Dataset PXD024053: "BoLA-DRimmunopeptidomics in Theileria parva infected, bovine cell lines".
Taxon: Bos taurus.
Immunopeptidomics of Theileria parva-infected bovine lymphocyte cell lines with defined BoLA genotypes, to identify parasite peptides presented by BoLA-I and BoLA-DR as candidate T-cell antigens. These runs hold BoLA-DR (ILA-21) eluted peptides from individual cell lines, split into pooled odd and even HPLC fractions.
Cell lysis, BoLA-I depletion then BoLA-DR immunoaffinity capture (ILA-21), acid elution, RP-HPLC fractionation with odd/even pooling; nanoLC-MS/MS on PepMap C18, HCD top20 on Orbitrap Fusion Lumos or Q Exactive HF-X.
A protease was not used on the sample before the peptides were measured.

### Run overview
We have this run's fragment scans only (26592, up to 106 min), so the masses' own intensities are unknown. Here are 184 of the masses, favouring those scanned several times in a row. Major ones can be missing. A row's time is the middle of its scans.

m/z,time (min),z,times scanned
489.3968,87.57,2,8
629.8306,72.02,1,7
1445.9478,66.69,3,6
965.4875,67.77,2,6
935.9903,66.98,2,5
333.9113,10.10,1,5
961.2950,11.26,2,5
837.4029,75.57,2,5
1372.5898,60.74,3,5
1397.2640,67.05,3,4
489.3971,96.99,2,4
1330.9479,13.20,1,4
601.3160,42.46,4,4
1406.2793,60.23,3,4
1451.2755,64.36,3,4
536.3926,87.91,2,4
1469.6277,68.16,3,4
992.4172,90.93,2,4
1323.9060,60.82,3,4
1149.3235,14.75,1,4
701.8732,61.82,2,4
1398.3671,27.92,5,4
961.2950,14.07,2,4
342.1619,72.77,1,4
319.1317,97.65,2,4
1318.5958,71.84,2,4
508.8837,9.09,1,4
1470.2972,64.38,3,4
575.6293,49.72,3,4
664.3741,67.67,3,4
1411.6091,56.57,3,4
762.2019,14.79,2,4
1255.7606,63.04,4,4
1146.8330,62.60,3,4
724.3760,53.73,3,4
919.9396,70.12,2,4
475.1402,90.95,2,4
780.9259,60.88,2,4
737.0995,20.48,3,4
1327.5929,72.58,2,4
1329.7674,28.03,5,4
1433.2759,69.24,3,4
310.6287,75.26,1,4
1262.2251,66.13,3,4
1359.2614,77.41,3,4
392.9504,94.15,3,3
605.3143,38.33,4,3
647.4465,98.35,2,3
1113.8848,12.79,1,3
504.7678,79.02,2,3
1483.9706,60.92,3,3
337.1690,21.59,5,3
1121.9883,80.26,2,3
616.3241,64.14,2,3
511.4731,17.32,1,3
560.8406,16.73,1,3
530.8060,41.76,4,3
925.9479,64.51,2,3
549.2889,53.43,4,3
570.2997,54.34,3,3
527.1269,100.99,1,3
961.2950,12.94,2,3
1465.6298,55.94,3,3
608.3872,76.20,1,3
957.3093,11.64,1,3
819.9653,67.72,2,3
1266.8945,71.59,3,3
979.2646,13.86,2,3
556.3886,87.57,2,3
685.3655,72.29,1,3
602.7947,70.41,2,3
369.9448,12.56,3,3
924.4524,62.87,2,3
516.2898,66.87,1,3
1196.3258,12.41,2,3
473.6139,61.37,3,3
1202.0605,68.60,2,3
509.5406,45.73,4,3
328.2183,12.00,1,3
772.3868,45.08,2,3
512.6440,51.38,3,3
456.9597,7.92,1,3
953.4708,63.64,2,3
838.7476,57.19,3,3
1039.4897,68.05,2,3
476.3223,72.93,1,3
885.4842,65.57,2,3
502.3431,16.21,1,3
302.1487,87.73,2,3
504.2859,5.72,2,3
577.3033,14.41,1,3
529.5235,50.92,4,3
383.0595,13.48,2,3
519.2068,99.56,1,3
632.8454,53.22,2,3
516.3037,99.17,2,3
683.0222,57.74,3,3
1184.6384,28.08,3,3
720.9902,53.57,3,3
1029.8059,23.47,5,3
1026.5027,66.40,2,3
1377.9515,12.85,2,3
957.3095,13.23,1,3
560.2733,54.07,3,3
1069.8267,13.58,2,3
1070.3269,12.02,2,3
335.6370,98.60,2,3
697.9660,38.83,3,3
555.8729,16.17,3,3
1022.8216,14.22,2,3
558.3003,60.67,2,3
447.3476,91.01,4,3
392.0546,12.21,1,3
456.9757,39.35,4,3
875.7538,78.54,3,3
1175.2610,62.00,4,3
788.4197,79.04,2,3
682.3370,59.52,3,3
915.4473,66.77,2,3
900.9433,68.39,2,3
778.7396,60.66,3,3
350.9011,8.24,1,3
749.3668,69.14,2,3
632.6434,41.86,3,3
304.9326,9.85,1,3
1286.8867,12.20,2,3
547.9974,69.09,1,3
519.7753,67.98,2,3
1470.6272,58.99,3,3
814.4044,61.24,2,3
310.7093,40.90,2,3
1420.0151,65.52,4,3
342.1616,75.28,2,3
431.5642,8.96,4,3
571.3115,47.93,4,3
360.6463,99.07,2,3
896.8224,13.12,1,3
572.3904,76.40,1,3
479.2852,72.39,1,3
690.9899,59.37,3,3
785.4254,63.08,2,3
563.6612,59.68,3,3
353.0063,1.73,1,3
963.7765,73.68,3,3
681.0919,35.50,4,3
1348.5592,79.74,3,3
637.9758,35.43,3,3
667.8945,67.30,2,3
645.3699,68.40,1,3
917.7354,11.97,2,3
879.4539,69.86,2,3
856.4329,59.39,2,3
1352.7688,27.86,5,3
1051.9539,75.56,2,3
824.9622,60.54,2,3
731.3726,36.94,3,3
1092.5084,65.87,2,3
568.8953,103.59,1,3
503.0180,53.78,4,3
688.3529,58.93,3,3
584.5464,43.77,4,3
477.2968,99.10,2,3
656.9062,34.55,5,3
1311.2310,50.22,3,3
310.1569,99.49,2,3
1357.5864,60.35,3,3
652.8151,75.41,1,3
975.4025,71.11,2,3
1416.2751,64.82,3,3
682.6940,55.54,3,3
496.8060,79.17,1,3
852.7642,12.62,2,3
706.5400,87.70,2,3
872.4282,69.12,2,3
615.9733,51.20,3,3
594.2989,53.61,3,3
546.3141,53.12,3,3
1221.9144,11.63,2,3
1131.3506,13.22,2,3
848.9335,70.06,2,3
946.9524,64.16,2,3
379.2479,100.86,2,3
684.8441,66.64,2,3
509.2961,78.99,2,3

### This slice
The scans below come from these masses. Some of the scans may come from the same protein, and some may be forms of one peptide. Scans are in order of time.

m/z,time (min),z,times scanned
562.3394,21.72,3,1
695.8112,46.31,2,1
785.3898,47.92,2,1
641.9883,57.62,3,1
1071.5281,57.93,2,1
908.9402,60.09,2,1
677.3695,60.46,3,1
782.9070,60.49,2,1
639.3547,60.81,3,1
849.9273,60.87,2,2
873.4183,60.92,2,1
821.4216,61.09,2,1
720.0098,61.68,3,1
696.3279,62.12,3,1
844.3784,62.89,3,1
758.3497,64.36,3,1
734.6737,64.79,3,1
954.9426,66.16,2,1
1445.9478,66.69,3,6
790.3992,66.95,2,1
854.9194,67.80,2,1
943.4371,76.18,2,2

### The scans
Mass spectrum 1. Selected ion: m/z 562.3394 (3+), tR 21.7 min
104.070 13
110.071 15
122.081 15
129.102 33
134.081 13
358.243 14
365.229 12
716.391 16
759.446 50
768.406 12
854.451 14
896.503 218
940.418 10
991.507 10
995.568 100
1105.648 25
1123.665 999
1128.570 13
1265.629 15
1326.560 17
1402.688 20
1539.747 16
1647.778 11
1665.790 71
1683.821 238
Candidate: no peptide assigned

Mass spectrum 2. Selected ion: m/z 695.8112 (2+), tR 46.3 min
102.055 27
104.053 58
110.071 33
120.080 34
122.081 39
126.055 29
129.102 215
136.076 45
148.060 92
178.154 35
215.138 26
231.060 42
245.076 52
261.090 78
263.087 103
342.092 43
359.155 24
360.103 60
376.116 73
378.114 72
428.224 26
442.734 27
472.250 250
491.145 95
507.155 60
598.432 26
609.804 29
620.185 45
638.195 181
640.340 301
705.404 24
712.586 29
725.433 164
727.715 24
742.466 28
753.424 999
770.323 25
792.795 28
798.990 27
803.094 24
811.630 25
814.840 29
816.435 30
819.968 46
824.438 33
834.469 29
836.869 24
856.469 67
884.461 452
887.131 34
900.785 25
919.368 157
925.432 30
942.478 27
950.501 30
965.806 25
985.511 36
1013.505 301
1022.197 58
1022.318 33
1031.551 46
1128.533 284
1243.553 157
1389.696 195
Candidate: RDVTPAIMEDDE - 99%
Fragment matches:
mz,ion
148.06,y1
263.09,y2
378.11,y3
507.16,y4
638.20,y5
919.37,y8
472.25,b4
640.34,b6
753.42,b7
884.46,b8
442.73,b8^2
1013.51,b9
1128.53,b10
1243.55,b11
245.08,y2-18
360.10,y3-18
620.19,y5-18
725.43,a7
856.47,a8
985.51,a9
231.06,int. DD
261.09,int. ME
376.12,int. MED
491.15,int. MEDD
102.06,E immonium
104.05,M immonium

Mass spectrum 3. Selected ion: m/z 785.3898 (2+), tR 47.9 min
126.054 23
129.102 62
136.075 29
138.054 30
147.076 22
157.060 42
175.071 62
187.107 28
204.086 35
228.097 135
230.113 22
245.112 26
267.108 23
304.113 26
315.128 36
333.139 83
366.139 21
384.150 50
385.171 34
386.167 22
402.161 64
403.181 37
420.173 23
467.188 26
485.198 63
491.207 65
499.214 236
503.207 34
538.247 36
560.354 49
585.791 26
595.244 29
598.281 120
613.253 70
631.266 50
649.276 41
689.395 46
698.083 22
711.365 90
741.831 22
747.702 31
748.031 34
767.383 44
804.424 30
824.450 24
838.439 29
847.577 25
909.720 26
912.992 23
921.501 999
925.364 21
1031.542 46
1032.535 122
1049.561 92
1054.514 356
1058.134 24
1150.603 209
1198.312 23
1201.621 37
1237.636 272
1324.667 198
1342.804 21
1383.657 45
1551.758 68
Candidate: SSASSTQPLLVHEDV - 99%
Fragment matches:
mz,ion
499.21,y4
598.28,y5
711.37,y6
824.45,y7
921.50,y8
1049.56,y9
1150.60,y10
1237.64,y11
1324.67,y12
175.07,b2
333.14,b4
420.17,b5
649.28,b7
1031.54,y9-18
1032.54,y9-17
157.06,b2-18
228.10,b3-18
315.13,b4-18
402.16,b5-18
503.21,b6-18
631.27,b7-18
147.08,a2
230.11,int. TQ
267.11,int. HE
560.35,int. PLLVH
689.40,int. PLLVHE

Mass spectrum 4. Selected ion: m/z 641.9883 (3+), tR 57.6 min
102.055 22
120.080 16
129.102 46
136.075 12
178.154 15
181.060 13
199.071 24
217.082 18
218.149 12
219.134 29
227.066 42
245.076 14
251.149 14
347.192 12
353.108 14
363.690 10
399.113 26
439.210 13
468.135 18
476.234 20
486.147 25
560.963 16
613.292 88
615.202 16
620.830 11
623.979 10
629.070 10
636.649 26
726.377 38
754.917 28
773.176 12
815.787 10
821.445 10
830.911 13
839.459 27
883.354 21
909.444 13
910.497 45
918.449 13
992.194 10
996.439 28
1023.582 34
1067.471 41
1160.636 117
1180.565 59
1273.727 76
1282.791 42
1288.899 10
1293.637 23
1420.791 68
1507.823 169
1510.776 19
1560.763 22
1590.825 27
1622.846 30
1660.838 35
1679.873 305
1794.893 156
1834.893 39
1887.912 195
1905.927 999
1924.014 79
Candidate: EDGDSFLHLAIIHEEKA - 99%
Fragment matches:
mz,ion
218.15,y2
347.19,y3
476.23,y4
613.29,y5
726.38,y6
363.69,y6^2
839.46,y7
910.50,y8
1023.58,y9
1160.64,y10
1273.73,y11
1420.79,y12
1507.82,y13
1622.85,y14
1679.87,y15
1794.89,y16
245.08,b2
1834.89,b16
821.45,y7-18
227.07,b2-18
399.11,b4-18
486.15,b5-18
883.35,b8-18
996.44,b9-18
1067.47,b10-18
1180.57,b11-18
1293.64,b12-18
909.44,b16-17^2
102.06,a1
217.08,a2
251.15,int. LH
120.08,F immonium

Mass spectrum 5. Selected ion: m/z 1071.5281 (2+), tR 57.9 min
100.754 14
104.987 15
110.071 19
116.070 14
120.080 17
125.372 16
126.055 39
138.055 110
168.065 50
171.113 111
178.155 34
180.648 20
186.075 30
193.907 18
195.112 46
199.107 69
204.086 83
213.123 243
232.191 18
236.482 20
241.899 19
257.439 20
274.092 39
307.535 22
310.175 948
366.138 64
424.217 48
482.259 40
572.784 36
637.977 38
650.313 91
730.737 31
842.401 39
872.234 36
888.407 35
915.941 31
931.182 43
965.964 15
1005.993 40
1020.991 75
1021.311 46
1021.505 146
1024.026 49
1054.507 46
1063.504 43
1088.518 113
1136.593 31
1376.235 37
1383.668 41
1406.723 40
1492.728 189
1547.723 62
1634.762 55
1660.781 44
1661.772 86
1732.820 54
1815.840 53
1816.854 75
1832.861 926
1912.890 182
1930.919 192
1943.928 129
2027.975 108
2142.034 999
Candidate: TPPSVNYESIKFEPENPPP - 99%
Fragment matches:
mz,ion
116.07,y1
213.12,y2
310.18,y3
424.22,y4
650.31,y6
1054.51,y9
1383.67,y12
1660.78,y14
1943.93,y17
1020.99,y18^2
199.11,b2
482.26,b5
888.41,b8
1088.52,b10
1492.73,b13
1832.86,b16
195.11,y2-18
1815.84,b16-17
1912.89,b17-17
171.11,a2
2142.03,precursor
120.08,F immonium
1661.77,y14+i
1816.85,b16-17+i

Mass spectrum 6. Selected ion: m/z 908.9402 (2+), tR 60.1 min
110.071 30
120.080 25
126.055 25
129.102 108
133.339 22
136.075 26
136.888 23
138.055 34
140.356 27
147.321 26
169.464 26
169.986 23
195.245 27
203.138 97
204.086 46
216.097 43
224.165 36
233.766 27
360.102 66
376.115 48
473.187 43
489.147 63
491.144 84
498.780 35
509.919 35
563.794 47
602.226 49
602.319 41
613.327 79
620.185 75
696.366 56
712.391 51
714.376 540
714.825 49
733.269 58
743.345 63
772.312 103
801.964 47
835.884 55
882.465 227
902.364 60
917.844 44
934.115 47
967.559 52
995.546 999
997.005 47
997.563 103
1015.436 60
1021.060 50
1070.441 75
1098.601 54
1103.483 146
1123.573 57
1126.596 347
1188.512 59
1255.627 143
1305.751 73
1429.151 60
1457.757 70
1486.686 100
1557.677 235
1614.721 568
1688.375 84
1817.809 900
Candidate: IERDVTPAIMEDDELA - 99%
Fragment matches:
mz,ion
203.14,y2
1103.48,y10
613.33,b5
714.38,b6
882.47,b8
995.55,b9
1126.60,b10
563.79,b10^2
1255.63,b11
743.35,b13^2
1614.72,b14
696.37,b6-18
360.10,int. EDD
376.12,int. MED
473.19,int. DDEL
489.15,int. EDDE
491.14,int. MEDD

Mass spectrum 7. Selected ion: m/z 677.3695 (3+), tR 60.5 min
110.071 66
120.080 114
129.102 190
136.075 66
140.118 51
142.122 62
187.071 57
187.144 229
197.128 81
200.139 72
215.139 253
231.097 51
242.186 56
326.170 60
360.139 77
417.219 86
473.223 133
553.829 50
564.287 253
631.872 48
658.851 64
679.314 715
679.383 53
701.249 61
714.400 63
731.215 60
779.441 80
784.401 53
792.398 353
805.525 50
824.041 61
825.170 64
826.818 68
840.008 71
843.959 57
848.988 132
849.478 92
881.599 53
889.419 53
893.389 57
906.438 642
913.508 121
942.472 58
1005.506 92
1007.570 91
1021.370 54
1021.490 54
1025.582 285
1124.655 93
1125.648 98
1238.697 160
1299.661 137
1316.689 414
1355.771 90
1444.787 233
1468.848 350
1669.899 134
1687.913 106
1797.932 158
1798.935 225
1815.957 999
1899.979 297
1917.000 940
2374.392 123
Candidate: ITEELKPLTVNLDFQRN - 99%
Fragment matches:
mz,ion
417.22,y3
564.29,y4
679.31,y5
792.40,y6
906.44,y7
1005.51,y8
1316.69,y11
658.85,y11^2
1444.79,y12
779.44,y13^2
843.96,y14^2
1815.96,y15
1917.00,y16
215.14,b2
473.22,b4
714.40,b6
1025.58,b9
1124.66,b10
1238.70,b11
889.42,y7-17
1299.66,y11-17
1669.90,y14-17
1797.93,y15-18
1798.94,y15-17
1899.98,y16-17
197.13,b2-18
326.17,b3-18
1007.57,b9-18
553.83,b10-18^2
187.14,a2
231.10,int. TE
242.19,int. LK
360.14,int. TEE
120.08,F immonium

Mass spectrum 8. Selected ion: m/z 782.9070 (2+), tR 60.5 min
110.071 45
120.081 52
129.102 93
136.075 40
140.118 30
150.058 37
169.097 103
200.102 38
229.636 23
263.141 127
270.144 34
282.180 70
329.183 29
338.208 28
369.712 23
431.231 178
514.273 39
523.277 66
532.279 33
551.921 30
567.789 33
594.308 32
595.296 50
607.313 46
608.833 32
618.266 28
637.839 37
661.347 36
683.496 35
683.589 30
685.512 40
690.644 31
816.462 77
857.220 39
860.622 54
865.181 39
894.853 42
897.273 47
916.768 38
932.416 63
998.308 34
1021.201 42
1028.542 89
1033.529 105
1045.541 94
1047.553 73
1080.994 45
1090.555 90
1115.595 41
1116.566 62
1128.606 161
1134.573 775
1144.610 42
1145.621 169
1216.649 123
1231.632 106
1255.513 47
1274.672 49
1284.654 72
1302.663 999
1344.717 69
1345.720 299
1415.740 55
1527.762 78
Candidate: IGSYIERDVTPAIM - 90%
Fragment matches:
mz,ion
150.06,y1
263.14,y2
431.23,y4
532.28,y5
1144.61,y10
1033.53,b9
1134.57,b10
567.79,b10^2
1231.63,b11
1302.66,b12
1415.74,b13
514.27,y5-18
1116.57,b10-18
607.31,b11-18^2
1284.65,b12-18
1274.67,a12
169.10,int. PA
270.14,int. TPA
282.18,int. PAI
136.08,Y immonium

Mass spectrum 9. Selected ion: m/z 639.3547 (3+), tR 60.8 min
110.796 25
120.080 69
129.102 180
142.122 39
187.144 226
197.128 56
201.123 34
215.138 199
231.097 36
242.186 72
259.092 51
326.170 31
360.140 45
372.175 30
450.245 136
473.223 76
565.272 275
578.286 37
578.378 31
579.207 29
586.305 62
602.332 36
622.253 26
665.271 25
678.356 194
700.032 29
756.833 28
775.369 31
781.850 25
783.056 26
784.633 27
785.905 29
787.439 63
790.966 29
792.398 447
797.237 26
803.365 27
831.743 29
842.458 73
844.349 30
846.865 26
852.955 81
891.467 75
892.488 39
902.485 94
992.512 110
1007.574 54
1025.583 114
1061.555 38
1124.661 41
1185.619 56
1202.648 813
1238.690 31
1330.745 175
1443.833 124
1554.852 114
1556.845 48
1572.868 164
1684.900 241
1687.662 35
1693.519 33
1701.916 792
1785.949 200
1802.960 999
Relative to scan 7, this peptide measures about 114.04 Da lighter. Shared peaks include scan 7's b2, b4, b9, b10 and b11. Shifted by that mass: scan 7's y4 to 450.25 (y3 here), y5 to 565.27 (y4 here), y6 to 678.36 (y5 here), y7 to 792.40 (y6 here), y8 to 891.47 (y7 here).
Candidate: ITEELKPLTVNLDFQR - 99%
Fragment matches:
mz,ion
450.25,y3
565.27,y4
678.36,y5
792.40,y6
891.47,y7
992.51,y8
1202.65,y10
1330.75,y11
1443.83,y12
1572.87,y13
1701.92,y14
1802.96,y15
215.14,b2
473.22,b4
586.31,b5
1025.58,b9
1124.66,b10
1238.69,b11
775.37,y6-17
1185.62,y10-17
1554.85,y13-18
1684.90,y14-17
842.46,y14-18^2
197.13,b2-18
326.17,b3-18
1007.57,b9-18
187.14,a2
201.12,int. TV
231.10,int. TE
242.19,int. LK
259.09,int. EE
360.14,int. TEE
372.18,int. EEL
120.08,F immonium

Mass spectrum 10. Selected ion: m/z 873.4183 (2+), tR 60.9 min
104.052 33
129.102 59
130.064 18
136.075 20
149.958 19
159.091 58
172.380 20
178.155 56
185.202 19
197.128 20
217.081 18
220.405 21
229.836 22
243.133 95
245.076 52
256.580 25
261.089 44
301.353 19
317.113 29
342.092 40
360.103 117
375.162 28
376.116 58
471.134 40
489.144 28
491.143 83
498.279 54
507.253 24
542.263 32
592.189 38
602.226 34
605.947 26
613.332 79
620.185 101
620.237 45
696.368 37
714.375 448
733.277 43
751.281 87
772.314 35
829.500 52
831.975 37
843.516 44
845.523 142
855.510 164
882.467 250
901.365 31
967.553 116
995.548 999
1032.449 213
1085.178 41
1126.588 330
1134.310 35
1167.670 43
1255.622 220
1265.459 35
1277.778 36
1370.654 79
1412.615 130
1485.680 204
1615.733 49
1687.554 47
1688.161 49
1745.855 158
Against scan 6, the neutral mass is about 71.04 Da lighter. Recurring here: scan 6's b5, b6, b8, b9, b10 and b11. Shifted by that mass: that scan's y10 to 1032.45 (y9 here).
Candidate: IERDVTPAIMEDDEL - 99%
Fragment matches:
mz,ion
620.24,y5
751.28,y6
1032.45,y9
243.13,b2
613.33,b5
714.38,b6
882.47,b8
995.55,b9
498.28,b9^2
1126.59,b10
1255.62,b11
1370.65,b12
1485.68,b13
602.23,y5-18
733.28,y6-18
696.37,b6-18
967.55,a9
217.08,int. ED-28
245.08,int. ED
261.09,int. ME
342.09,int. EDD-18
360.10,int. EDD
376.12,int. MED
489.14,int. EDDE
491.14,int. MEDD
542.26,int. PAIME
104.05,M immonium

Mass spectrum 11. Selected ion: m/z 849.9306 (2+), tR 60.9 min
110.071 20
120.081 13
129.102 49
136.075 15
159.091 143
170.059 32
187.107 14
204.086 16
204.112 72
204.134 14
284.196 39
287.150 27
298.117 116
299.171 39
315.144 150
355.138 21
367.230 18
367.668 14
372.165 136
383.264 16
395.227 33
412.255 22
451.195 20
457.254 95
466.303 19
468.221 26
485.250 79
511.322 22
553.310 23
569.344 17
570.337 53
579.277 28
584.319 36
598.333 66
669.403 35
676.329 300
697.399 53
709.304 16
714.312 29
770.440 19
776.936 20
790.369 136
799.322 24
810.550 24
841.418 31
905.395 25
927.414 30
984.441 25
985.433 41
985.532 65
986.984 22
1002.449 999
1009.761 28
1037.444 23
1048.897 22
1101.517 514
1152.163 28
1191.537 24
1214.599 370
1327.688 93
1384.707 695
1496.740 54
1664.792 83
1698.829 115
Candidate: WQGLIVPDNPPYDKG - 99%
Fragment matches:
mz,ion
204.13,y2
579.28,y5
676.33,y6
790.37,y7
905.40,y8
1002.45,y9
1101.52,y10
1214.60,y11
1327.69,y12
1384.71,y13
315.14,b2
372.17,b3
485.25,b4
598.33,b5
697.40,b6
187.11,y2-17
984.44,y9-18
985.43,y9-17
298.12,b2-17
355.14,b3-17
468.22,b4-17
287.15,a2
457.25,a4
570.34,a5
669.40,a6
841.42,precursor-17^2
284.20,int. GLI
299.17,int. QGL
383.26,int. GLIV
412.26,int. QGLI
136.08,Y immonium
159.09,W immonium

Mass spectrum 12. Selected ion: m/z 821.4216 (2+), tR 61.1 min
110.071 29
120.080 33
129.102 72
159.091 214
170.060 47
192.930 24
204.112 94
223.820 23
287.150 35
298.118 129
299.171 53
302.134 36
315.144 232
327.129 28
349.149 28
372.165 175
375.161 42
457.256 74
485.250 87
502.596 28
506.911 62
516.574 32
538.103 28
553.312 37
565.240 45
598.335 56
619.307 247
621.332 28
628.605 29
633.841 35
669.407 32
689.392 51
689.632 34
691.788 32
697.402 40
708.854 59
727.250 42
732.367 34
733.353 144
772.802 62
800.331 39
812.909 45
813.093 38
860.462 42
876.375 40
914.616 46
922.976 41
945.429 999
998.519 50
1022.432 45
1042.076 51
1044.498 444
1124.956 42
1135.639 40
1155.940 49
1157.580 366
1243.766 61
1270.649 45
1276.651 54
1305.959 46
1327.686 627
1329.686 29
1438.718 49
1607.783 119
Relative to scan 11, the neutral mass is about 57.02 Da lighter. Recurring here: that scan's b2, b3, b4, b5 and b6. Shifted by that mass: that scan's y6 to 619.31 (y5 here), y7 to 733.35 (y6 here), y9 to 945.43 (y8 here), y10 to 1044.50 (y9 here), y11 to 1157.58 (y10 here).
Candidate: WQGLIVPDNPPYDK - 99%
Fragment matches:
mz,ion
619.31,y5
733.35,y6
945.43,y8
1044.50,y9
1157.58,y10
1327.69,y12
315.14,b2
372.17,b3
485.25,b4
598.34,b5
697.40,b6
129.10,y1-18
1438.72,y13-17
298.12,b2-17
287.15,a2
457.26,a4
669.41,a6
812.91,precursor-17^2
299.17,int. QGL
327.13,int. PDN
159.09,W immonium

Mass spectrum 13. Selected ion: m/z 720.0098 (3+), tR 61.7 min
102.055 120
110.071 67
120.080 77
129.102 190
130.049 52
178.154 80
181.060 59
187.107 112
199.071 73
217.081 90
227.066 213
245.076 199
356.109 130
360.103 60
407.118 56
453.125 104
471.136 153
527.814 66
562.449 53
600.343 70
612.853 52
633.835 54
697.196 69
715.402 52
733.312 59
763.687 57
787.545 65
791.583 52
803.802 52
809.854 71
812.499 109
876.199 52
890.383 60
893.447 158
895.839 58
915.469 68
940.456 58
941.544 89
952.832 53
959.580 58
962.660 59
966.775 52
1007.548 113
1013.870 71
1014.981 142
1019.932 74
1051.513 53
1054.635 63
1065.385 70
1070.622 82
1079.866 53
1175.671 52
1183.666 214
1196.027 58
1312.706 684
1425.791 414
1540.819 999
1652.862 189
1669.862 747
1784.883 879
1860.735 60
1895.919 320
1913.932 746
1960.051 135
Candidate: EDEDEDLEELEVLERKPA - 99%
Fragment matches:
mz,ion
187.11,y2
600.34,y5
812.50,y7
941.54,y8
527.81,y9^2
1183.67,y10
1312.71,y11
1425.79,y12
1540.82,y13
1669.86,y14
1784.88,y15
1913.93,y16
1014.98,y17^2
245.08,b2
1895.92,y16-18
227.07,b2-18
356.11,b3-18
471.14,b4-18
102.06,a1
217.08,a2
360.10,int. DED

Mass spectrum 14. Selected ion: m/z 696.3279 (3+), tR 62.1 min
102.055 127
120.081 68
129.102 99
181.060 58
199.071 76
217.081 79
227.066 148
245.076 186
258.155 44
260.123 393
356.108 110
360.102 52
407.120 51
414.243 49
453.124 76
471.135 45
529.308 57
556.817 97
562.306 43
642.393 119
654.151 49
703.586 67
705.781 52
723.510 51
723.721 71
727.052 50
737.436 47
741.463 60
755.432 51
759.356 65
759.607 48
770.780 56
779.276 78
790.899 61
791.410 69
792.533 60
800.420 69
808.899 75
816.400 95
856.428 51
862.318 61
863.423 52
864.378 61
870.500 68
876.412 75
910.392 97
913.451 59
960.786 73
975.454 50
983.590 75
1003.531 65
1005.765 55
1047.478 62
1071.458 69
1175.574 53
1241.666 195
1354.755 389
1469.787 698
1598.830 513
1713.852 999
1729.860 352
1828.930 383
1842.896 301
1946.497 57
Relative to scan 13, this peptide measures about 71.05 Da lighter. Shared peaks include scan 13's b2. Shifted by that mass: that scan's y5 to 529.31 (y4 here), y7 to 741.46 (y6 here), y8 to 870.50 (y7 here), y11 to 1241.67 (y10 here), y12 to 1354.76 (y11 here).
Candidate: EDEDEDLEELEVLERKP - 99%
Fragment matches:
mz,ion
529.31,y4
642.39,y5
741.46,y6
870.50,y7
983.59,y8
556.82,y9^2
1241.67,y10
1354.76,y11
1469.79,y12
1598.83,y13
1713.85,y14
1842.90,y15
245.08,b2
790.90,y13-18^2
791.41,y13-17^2
913.45,y15-17^2
227.07,b2-18
356.11,b3-18
471.14,b4-18
102.06,a1
217.08,a2
360.10,int. DED
414.24,int. ERK

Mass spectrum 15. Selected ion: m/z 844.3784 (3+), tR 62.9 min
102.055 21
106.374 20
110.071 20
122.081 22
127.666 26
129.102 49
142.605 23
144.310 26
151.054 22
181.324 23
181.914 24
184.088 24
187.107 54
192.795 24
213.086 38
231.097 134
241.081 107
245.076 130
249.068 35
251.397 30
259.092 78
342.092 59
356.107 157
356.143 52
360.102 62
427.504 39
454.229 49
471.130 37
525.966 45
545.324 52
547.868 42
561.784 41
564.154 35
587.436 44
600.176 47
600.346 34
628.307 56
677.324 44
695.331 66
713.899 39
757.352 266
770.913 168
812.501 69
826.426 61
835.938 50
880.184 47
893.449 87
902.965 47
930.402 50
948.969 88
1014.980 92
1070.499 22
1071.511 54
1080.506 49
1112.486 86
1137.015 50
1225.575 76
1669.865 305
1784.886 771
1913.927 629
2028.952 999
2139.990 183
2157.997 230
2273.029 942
Compared with scan 13, the neutral mass is about 373.11 Da heavier. Shared peaks include that scan's y2, y5, y7, y14, y15, y16 and y17^2.
Candidate: EEDEDEDEDLEELEVLERKPA - 99%
Fragment matches:
mz,ion
187.11,y2
600.35,y5
812.50,y7
770.91,y13^2
1669.87,y14
1784.89,y15
1913.93,y16
2028.95,y17
1014.98,y17^2
2158.00,y18
2273.03,y19
1137.02,y19^2
259.09,b2
826.43,y14-18^2
2139.99,y18-18
1070.50,y18-18^2
241.08,b2-18
356.11,b3-18
600.18,b5-18
102.06,a1
231.10,a2
245.08,int. ED
342.09,int. DED-18
360.10,int. DED

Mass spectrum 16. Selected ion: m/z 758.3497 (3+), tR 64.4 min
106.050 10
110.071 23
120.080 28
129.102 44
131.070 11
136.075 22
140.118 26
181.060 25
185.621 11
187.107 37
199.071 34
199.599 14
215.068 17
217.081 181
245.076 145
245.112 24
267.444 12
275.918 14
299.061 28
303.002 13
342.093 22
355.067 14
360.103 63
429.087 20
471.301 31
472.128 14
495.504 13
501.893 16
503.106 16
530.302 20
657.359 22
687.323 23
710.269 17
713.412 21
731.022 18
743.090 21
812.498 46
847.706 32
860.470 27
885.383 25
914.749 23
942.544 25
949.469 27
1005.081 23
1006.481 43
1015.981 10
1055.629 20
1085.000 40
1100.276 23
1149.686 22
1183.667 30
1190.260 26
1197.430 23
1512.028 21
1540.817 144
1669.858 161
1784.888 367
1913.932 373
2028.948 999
Relative to scan 13, this peptide measures about 115.02 Da heavier. The peaks in common include that scan's y2, y7, y10, y13, y14, y15 and y16. Moved by the same mass: scan 13's b2 to 360.10 (b3 here).
Candidate: DEDEDEDLEELEVLERKPA - 99%
Fragment matches:
mz,ion
187.11,y2
471.30,y4
812.50,y7
1183.67,y10
1540.82,y13
1669.86,y14
1784.89,y15
1913.93,y16
2028.95,y17
245.08,b2
360.10,b3
342.09,b3-18
217.08,a2

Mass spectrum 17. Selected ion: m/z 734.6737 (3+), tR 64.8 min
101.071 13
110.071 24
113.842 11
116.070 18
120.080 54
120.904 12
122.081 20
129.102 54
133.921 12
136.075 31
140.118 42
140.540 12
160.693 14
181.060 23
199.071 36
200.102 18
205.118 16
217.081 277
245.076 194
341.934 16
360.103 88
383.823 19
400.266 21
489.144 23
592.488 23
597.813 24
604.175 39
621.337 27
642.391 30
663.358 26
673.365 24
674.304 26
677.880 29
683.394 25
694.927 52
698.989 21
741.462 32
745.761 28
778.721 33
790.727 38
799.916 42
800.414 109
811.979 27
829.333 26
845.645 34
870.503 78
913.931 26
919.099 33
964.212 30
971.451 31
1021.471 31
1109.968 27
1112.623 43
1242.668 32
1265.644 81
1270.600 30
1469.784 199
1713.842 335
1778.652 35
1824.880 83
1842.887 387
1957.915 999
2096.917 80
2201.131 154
Compared with scan 16, this peptide measures about 71.03 Da lighter. Recurring here: that scan's b2 and b3. Moved by the same mass: scan 16's y4 to 400.27 (y3 here), y7 to 741.46 (y6 here), y10 to 1112.62 (y9 here), y13 to 1469.78 (y12 here), y15 to 1713.84 (y14 here).
Candidate: DEDEDEDLEELEVLERKP - 99%
Fragment matches:
mz,ion
116.07,y1
400.27,y3
642.39,y5
741.46,y6
870.50,y7
1112.62,y9
621.34,y10^2
677.88,y11^2
1469.78,y12
799.92,y13^2
1713.84,y14
1842.89,y15
1957.92,y16
245.08,b2
360.10,b3
489.14,b4
604.18,b5
1824.88,y15-18
217.08,a2

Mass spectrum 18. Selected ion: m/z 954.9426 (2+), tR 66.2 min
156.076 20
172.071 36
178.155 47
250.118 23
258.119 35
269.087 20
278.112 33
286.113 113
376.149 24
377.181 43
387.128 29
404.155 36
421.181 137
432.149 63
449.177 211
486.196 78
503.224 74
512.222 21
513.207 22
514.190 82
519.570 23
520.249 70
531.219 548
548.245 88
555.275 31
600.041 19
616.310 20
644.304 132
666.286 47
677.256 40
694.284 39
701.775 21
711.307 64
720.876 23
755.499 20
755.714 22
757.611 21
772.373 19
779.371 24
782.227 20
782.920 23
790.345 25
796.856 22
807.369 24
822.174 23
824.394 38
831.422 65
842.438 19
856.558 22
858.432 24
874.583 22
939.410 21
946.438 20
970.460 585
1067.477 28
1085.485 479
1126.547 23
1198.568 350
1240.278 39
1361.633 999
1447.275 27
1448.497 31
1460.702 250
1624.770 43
Candidate: GNNYVYIDPTQLPYDH - 99%
Fragment matches:
mz,ion
156.08,y1
531.22,y4
644.30,y5
970.46,y8
1085.49,y9
1198.57,y10
1361.63,y11
1460.70,y12
172.07,b2
286.11,b3
449.18,b4
548.25,b5
711.31,b6
824.39,b7
939.41,b8
513.21,y4-18
1067.48,y9-18
269.09,b3-17
432.15,b4-17
694.28,b6-17
807.37,b7-17
258.12,a3
421.18,a4
520.25,a5
250.12,int. NY-28
278.11,int. NY
376.15,int. PYD
377.18,int. NYV

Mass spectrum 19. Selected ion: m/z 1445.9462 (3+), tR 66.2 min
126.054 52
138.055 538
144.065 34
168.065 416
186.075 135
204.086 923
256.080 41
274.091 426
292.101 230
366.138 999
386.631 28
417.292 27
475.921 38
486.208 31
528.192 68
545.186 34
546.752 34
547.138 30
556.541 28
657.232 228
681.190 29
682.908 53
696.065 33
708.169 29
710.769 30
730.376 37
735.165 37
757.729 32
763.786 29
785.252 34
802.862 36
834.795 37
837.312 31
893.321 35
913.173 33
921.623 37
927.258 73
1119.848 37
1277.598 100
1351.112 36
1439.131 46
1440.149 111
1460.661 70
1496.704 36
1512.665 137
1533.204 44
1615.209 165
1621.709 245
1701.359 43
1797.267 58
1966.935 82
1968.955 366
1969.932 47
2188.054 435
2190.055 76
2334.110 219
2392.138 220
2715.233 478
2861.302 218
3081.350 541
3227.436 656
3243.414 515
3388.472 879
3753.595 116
Candidate: unknown

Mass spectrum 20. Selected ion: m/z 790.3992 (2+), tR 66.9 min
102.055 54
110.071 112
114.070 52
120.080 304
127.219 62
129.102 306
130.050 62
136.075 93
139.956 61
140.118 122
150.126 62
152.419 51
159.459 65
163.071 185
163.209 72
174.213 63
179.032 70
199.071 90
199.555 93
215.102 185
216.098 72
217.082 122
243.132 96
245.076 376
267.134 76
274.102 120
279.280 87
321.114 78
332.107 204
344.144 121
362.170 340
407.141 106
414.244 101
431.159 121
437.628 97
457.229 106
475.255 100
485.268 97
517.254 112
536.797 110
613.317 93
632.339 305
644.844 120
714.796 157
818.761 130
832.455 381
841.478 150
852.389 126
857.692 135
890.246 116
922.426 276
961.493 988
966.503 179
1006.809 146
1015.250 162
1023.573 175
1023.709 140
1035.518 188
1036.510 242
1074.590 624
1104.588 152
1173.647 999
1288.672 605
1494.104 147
Candidate: GEGKLFSIELVDESG - 99%
Fragment matches:
mz,ion
163.07,y2
407.14,y4
485.27,b5
632.34,b6
832.46,b8
961.49,b9
1074.59,b10
1173.65,b11
1288.67,b12
644.84,b12^2
274.10,y3-18
216.10,a3
199.07,int. ES-18
215.10,int. VD
217.08,int. ES
243.13,int. IE
245.08,int. DE
332.11,int. DES
344.14,int. VDE
457.23,int. ELVD
102.06,E immonium
120.08,F immonium

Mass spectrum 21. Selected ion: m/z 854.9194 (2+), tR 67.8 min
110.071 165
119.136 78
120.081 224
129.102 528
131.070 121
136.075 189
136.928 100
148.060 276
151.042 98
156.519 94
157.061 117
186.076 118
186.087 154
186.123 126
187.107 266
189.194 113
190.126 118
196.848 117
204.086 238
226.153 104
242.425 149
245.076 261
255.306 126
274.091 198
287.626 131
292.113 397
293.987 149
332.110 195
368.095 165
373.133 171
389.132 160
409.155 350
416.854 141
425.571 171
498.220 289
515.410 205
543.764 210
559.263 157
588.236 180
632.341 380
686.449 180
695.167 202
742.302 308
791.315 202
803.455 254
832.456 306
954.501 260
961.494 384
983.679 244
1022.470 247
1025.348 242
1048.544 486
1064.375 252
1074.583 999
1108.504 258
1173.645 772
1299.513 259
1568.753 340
Compared with scan 20, the neutral mass is about 129.04 Da heavier. Recurring here: scan 20's b6, b8, b9, b10 and b11. Shifted by that mass: scan 20's y2 to 292.11 (y3 here).
Candidate: GEGKLFSIELVDESGE - 90%
Fragment matches:
mz,ion
148.06,y1
292.11,y3
632.34,b6
832.46,b8
961.49,b9
1074.58,b10
1173.65,b11
332.11,int. DES
389.13,int. DESG
120.08,F immonium

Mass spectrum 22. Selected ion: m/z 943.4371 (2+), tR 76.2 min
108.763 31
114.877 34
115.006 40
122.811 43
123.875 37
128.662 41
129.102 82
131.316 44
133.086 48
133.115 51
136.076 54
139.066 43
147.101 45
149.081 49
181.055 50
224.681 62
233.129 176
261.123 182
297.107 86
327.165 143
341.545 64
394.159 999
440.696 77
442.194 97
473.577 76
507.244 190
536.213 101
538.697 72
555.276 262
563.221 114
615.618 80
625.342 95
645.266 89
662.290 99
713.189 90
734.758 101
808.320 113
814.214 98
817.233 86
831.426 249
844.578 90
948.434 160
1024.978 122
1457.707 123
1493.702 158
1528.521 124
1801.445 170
Candidate: NGNNYVYIDPTQLPYD - 90%
Fragment matches:
mz,ion
297.11,y2
394.16,y3
507.24,y4
948.43,y8
563.22,b5
662.29,b6
645.27,b6-17
808.32,b7-17
327.17,int. PTQ
442.19,int. DPTQ
136.08,Y immonium

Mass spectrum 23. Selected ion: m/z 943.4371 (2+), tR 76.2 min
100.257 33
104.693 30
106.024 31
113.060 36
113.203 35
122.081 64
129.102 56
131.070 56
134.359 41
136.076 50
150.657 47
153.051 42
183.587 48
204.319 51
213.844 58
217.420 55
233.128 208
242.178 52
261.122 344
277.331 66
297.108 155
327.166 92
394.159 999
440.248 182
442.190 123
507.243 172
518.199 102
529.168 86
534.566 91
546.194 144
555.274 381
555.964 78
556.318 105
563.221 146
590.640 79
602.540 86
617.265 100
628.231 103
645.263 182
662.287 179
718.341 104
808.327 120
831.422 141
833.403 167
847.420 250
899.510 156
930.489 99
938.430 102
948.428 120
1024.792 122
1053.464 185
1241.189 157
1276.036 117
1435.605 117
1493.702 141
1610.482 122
The same precursor as scan 22 and at about the same time. Recurring here: that scan's b5, b6, y2, y3, y4 and y8.
Candidate: NGNNYVYIDPTQLPYD - 90%
Fragment matches:
mz,ion
297.11,y2
394.16,y3
507.24,y4
833.40,y7
948.43,y8
563.22,b5
662.29,b6
938.43,b8
1053.46,b9
718.34,y6-18
546.19,b5-17
645.26,b6-17
808.33,b7-17
327.17,int. PTQ
440.25,int. PTQL
442.19,int. DPTQ
136.08,Y immonium

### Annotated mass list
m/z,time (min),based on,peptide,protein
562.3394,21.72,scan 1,no label,-
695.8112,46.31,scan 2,RDVTPAIMEDDE,KIT
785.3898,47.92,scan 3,SSASSTQPLLVHEDV,KIT
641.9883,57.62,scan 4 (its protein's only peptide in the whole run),EDGDSFLHLAIIHEEKA,NFKBIA (rests on one peptide)
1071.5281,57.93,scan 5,TPPSVNYESIKFEPENPPP,RTN4
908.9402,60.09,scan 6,IERDVTPAIMEDDELA,KIT
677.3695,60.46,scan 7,ITEELKPLTVNLDFQRN,ASAH1
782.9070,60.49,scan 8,IGSYIERDVTPAIM,KIT
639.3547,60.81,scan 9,ITEELKPLTVNLDFQR,ASAH1
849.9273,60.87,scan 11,WQGLIVPDNPPYDKG,UBE2L3
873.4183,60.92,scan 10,IERDVTPAIMEDDEL,KIT
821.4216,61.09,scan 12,WQGLIVPDNPPYDK,UBE2L3
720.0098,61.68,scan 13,EDEDEDLEELEVLERKPA,RTN4
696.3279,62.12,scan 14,EDEDEDLEELEVLERKP,RTN4
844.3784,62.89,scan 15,EEDEDEDEDLEELEVLERKPA,RTN4
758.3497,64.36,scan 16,DEDEDEDLEELEVLERKPA,RTN4
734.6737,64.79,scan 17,DEDEDEDLEELEVLERKP,RTN4
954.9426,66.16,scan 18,GNNYVYIDPTQLPYDH,KIT
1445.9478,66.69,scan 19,no label,-
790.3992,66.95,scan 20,GEGKLFSIELVDESG,RPA1
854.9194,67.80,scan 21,GEGKLFSIELVDESGE,RPA1
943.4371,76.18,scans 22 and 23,NGNNYVYIDPTQLPYD,KIT

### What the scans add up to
- Scans 2, 3, 6, 8, 10, 18, 22 and 23: 7 peptides of Mast/stem cell growth factor receptor Kit (KIT, P43481). These scans cover residues 565-581, 745-764 and 963-977 of its 977 residues.
- Scans 5, 13, 14, 15, 16 and 17: 6 peptides of Reticulon (RTN4, F1N405). These scans cover residues 42-62 and 649-667 of its 1230 residues.
- Scans 7 and 9: 2 peptides of Acid ceramidase (ASAH1, Q17QB3). These scans cover residues 178-194 of its 395 residues.
- Scans 11 and 12: 2 peptides of Ubiquitin-conjugating enzyme E2 L3 (UBE2L3, Q3MHP1). These scans cover residues 35-49 of its 154 residues.
- Scans 20 and 21: 2 peptides of Replication protein A subunit (RPA1, Q0VCV0). These scans cover residues 217-232 of its 616 residues.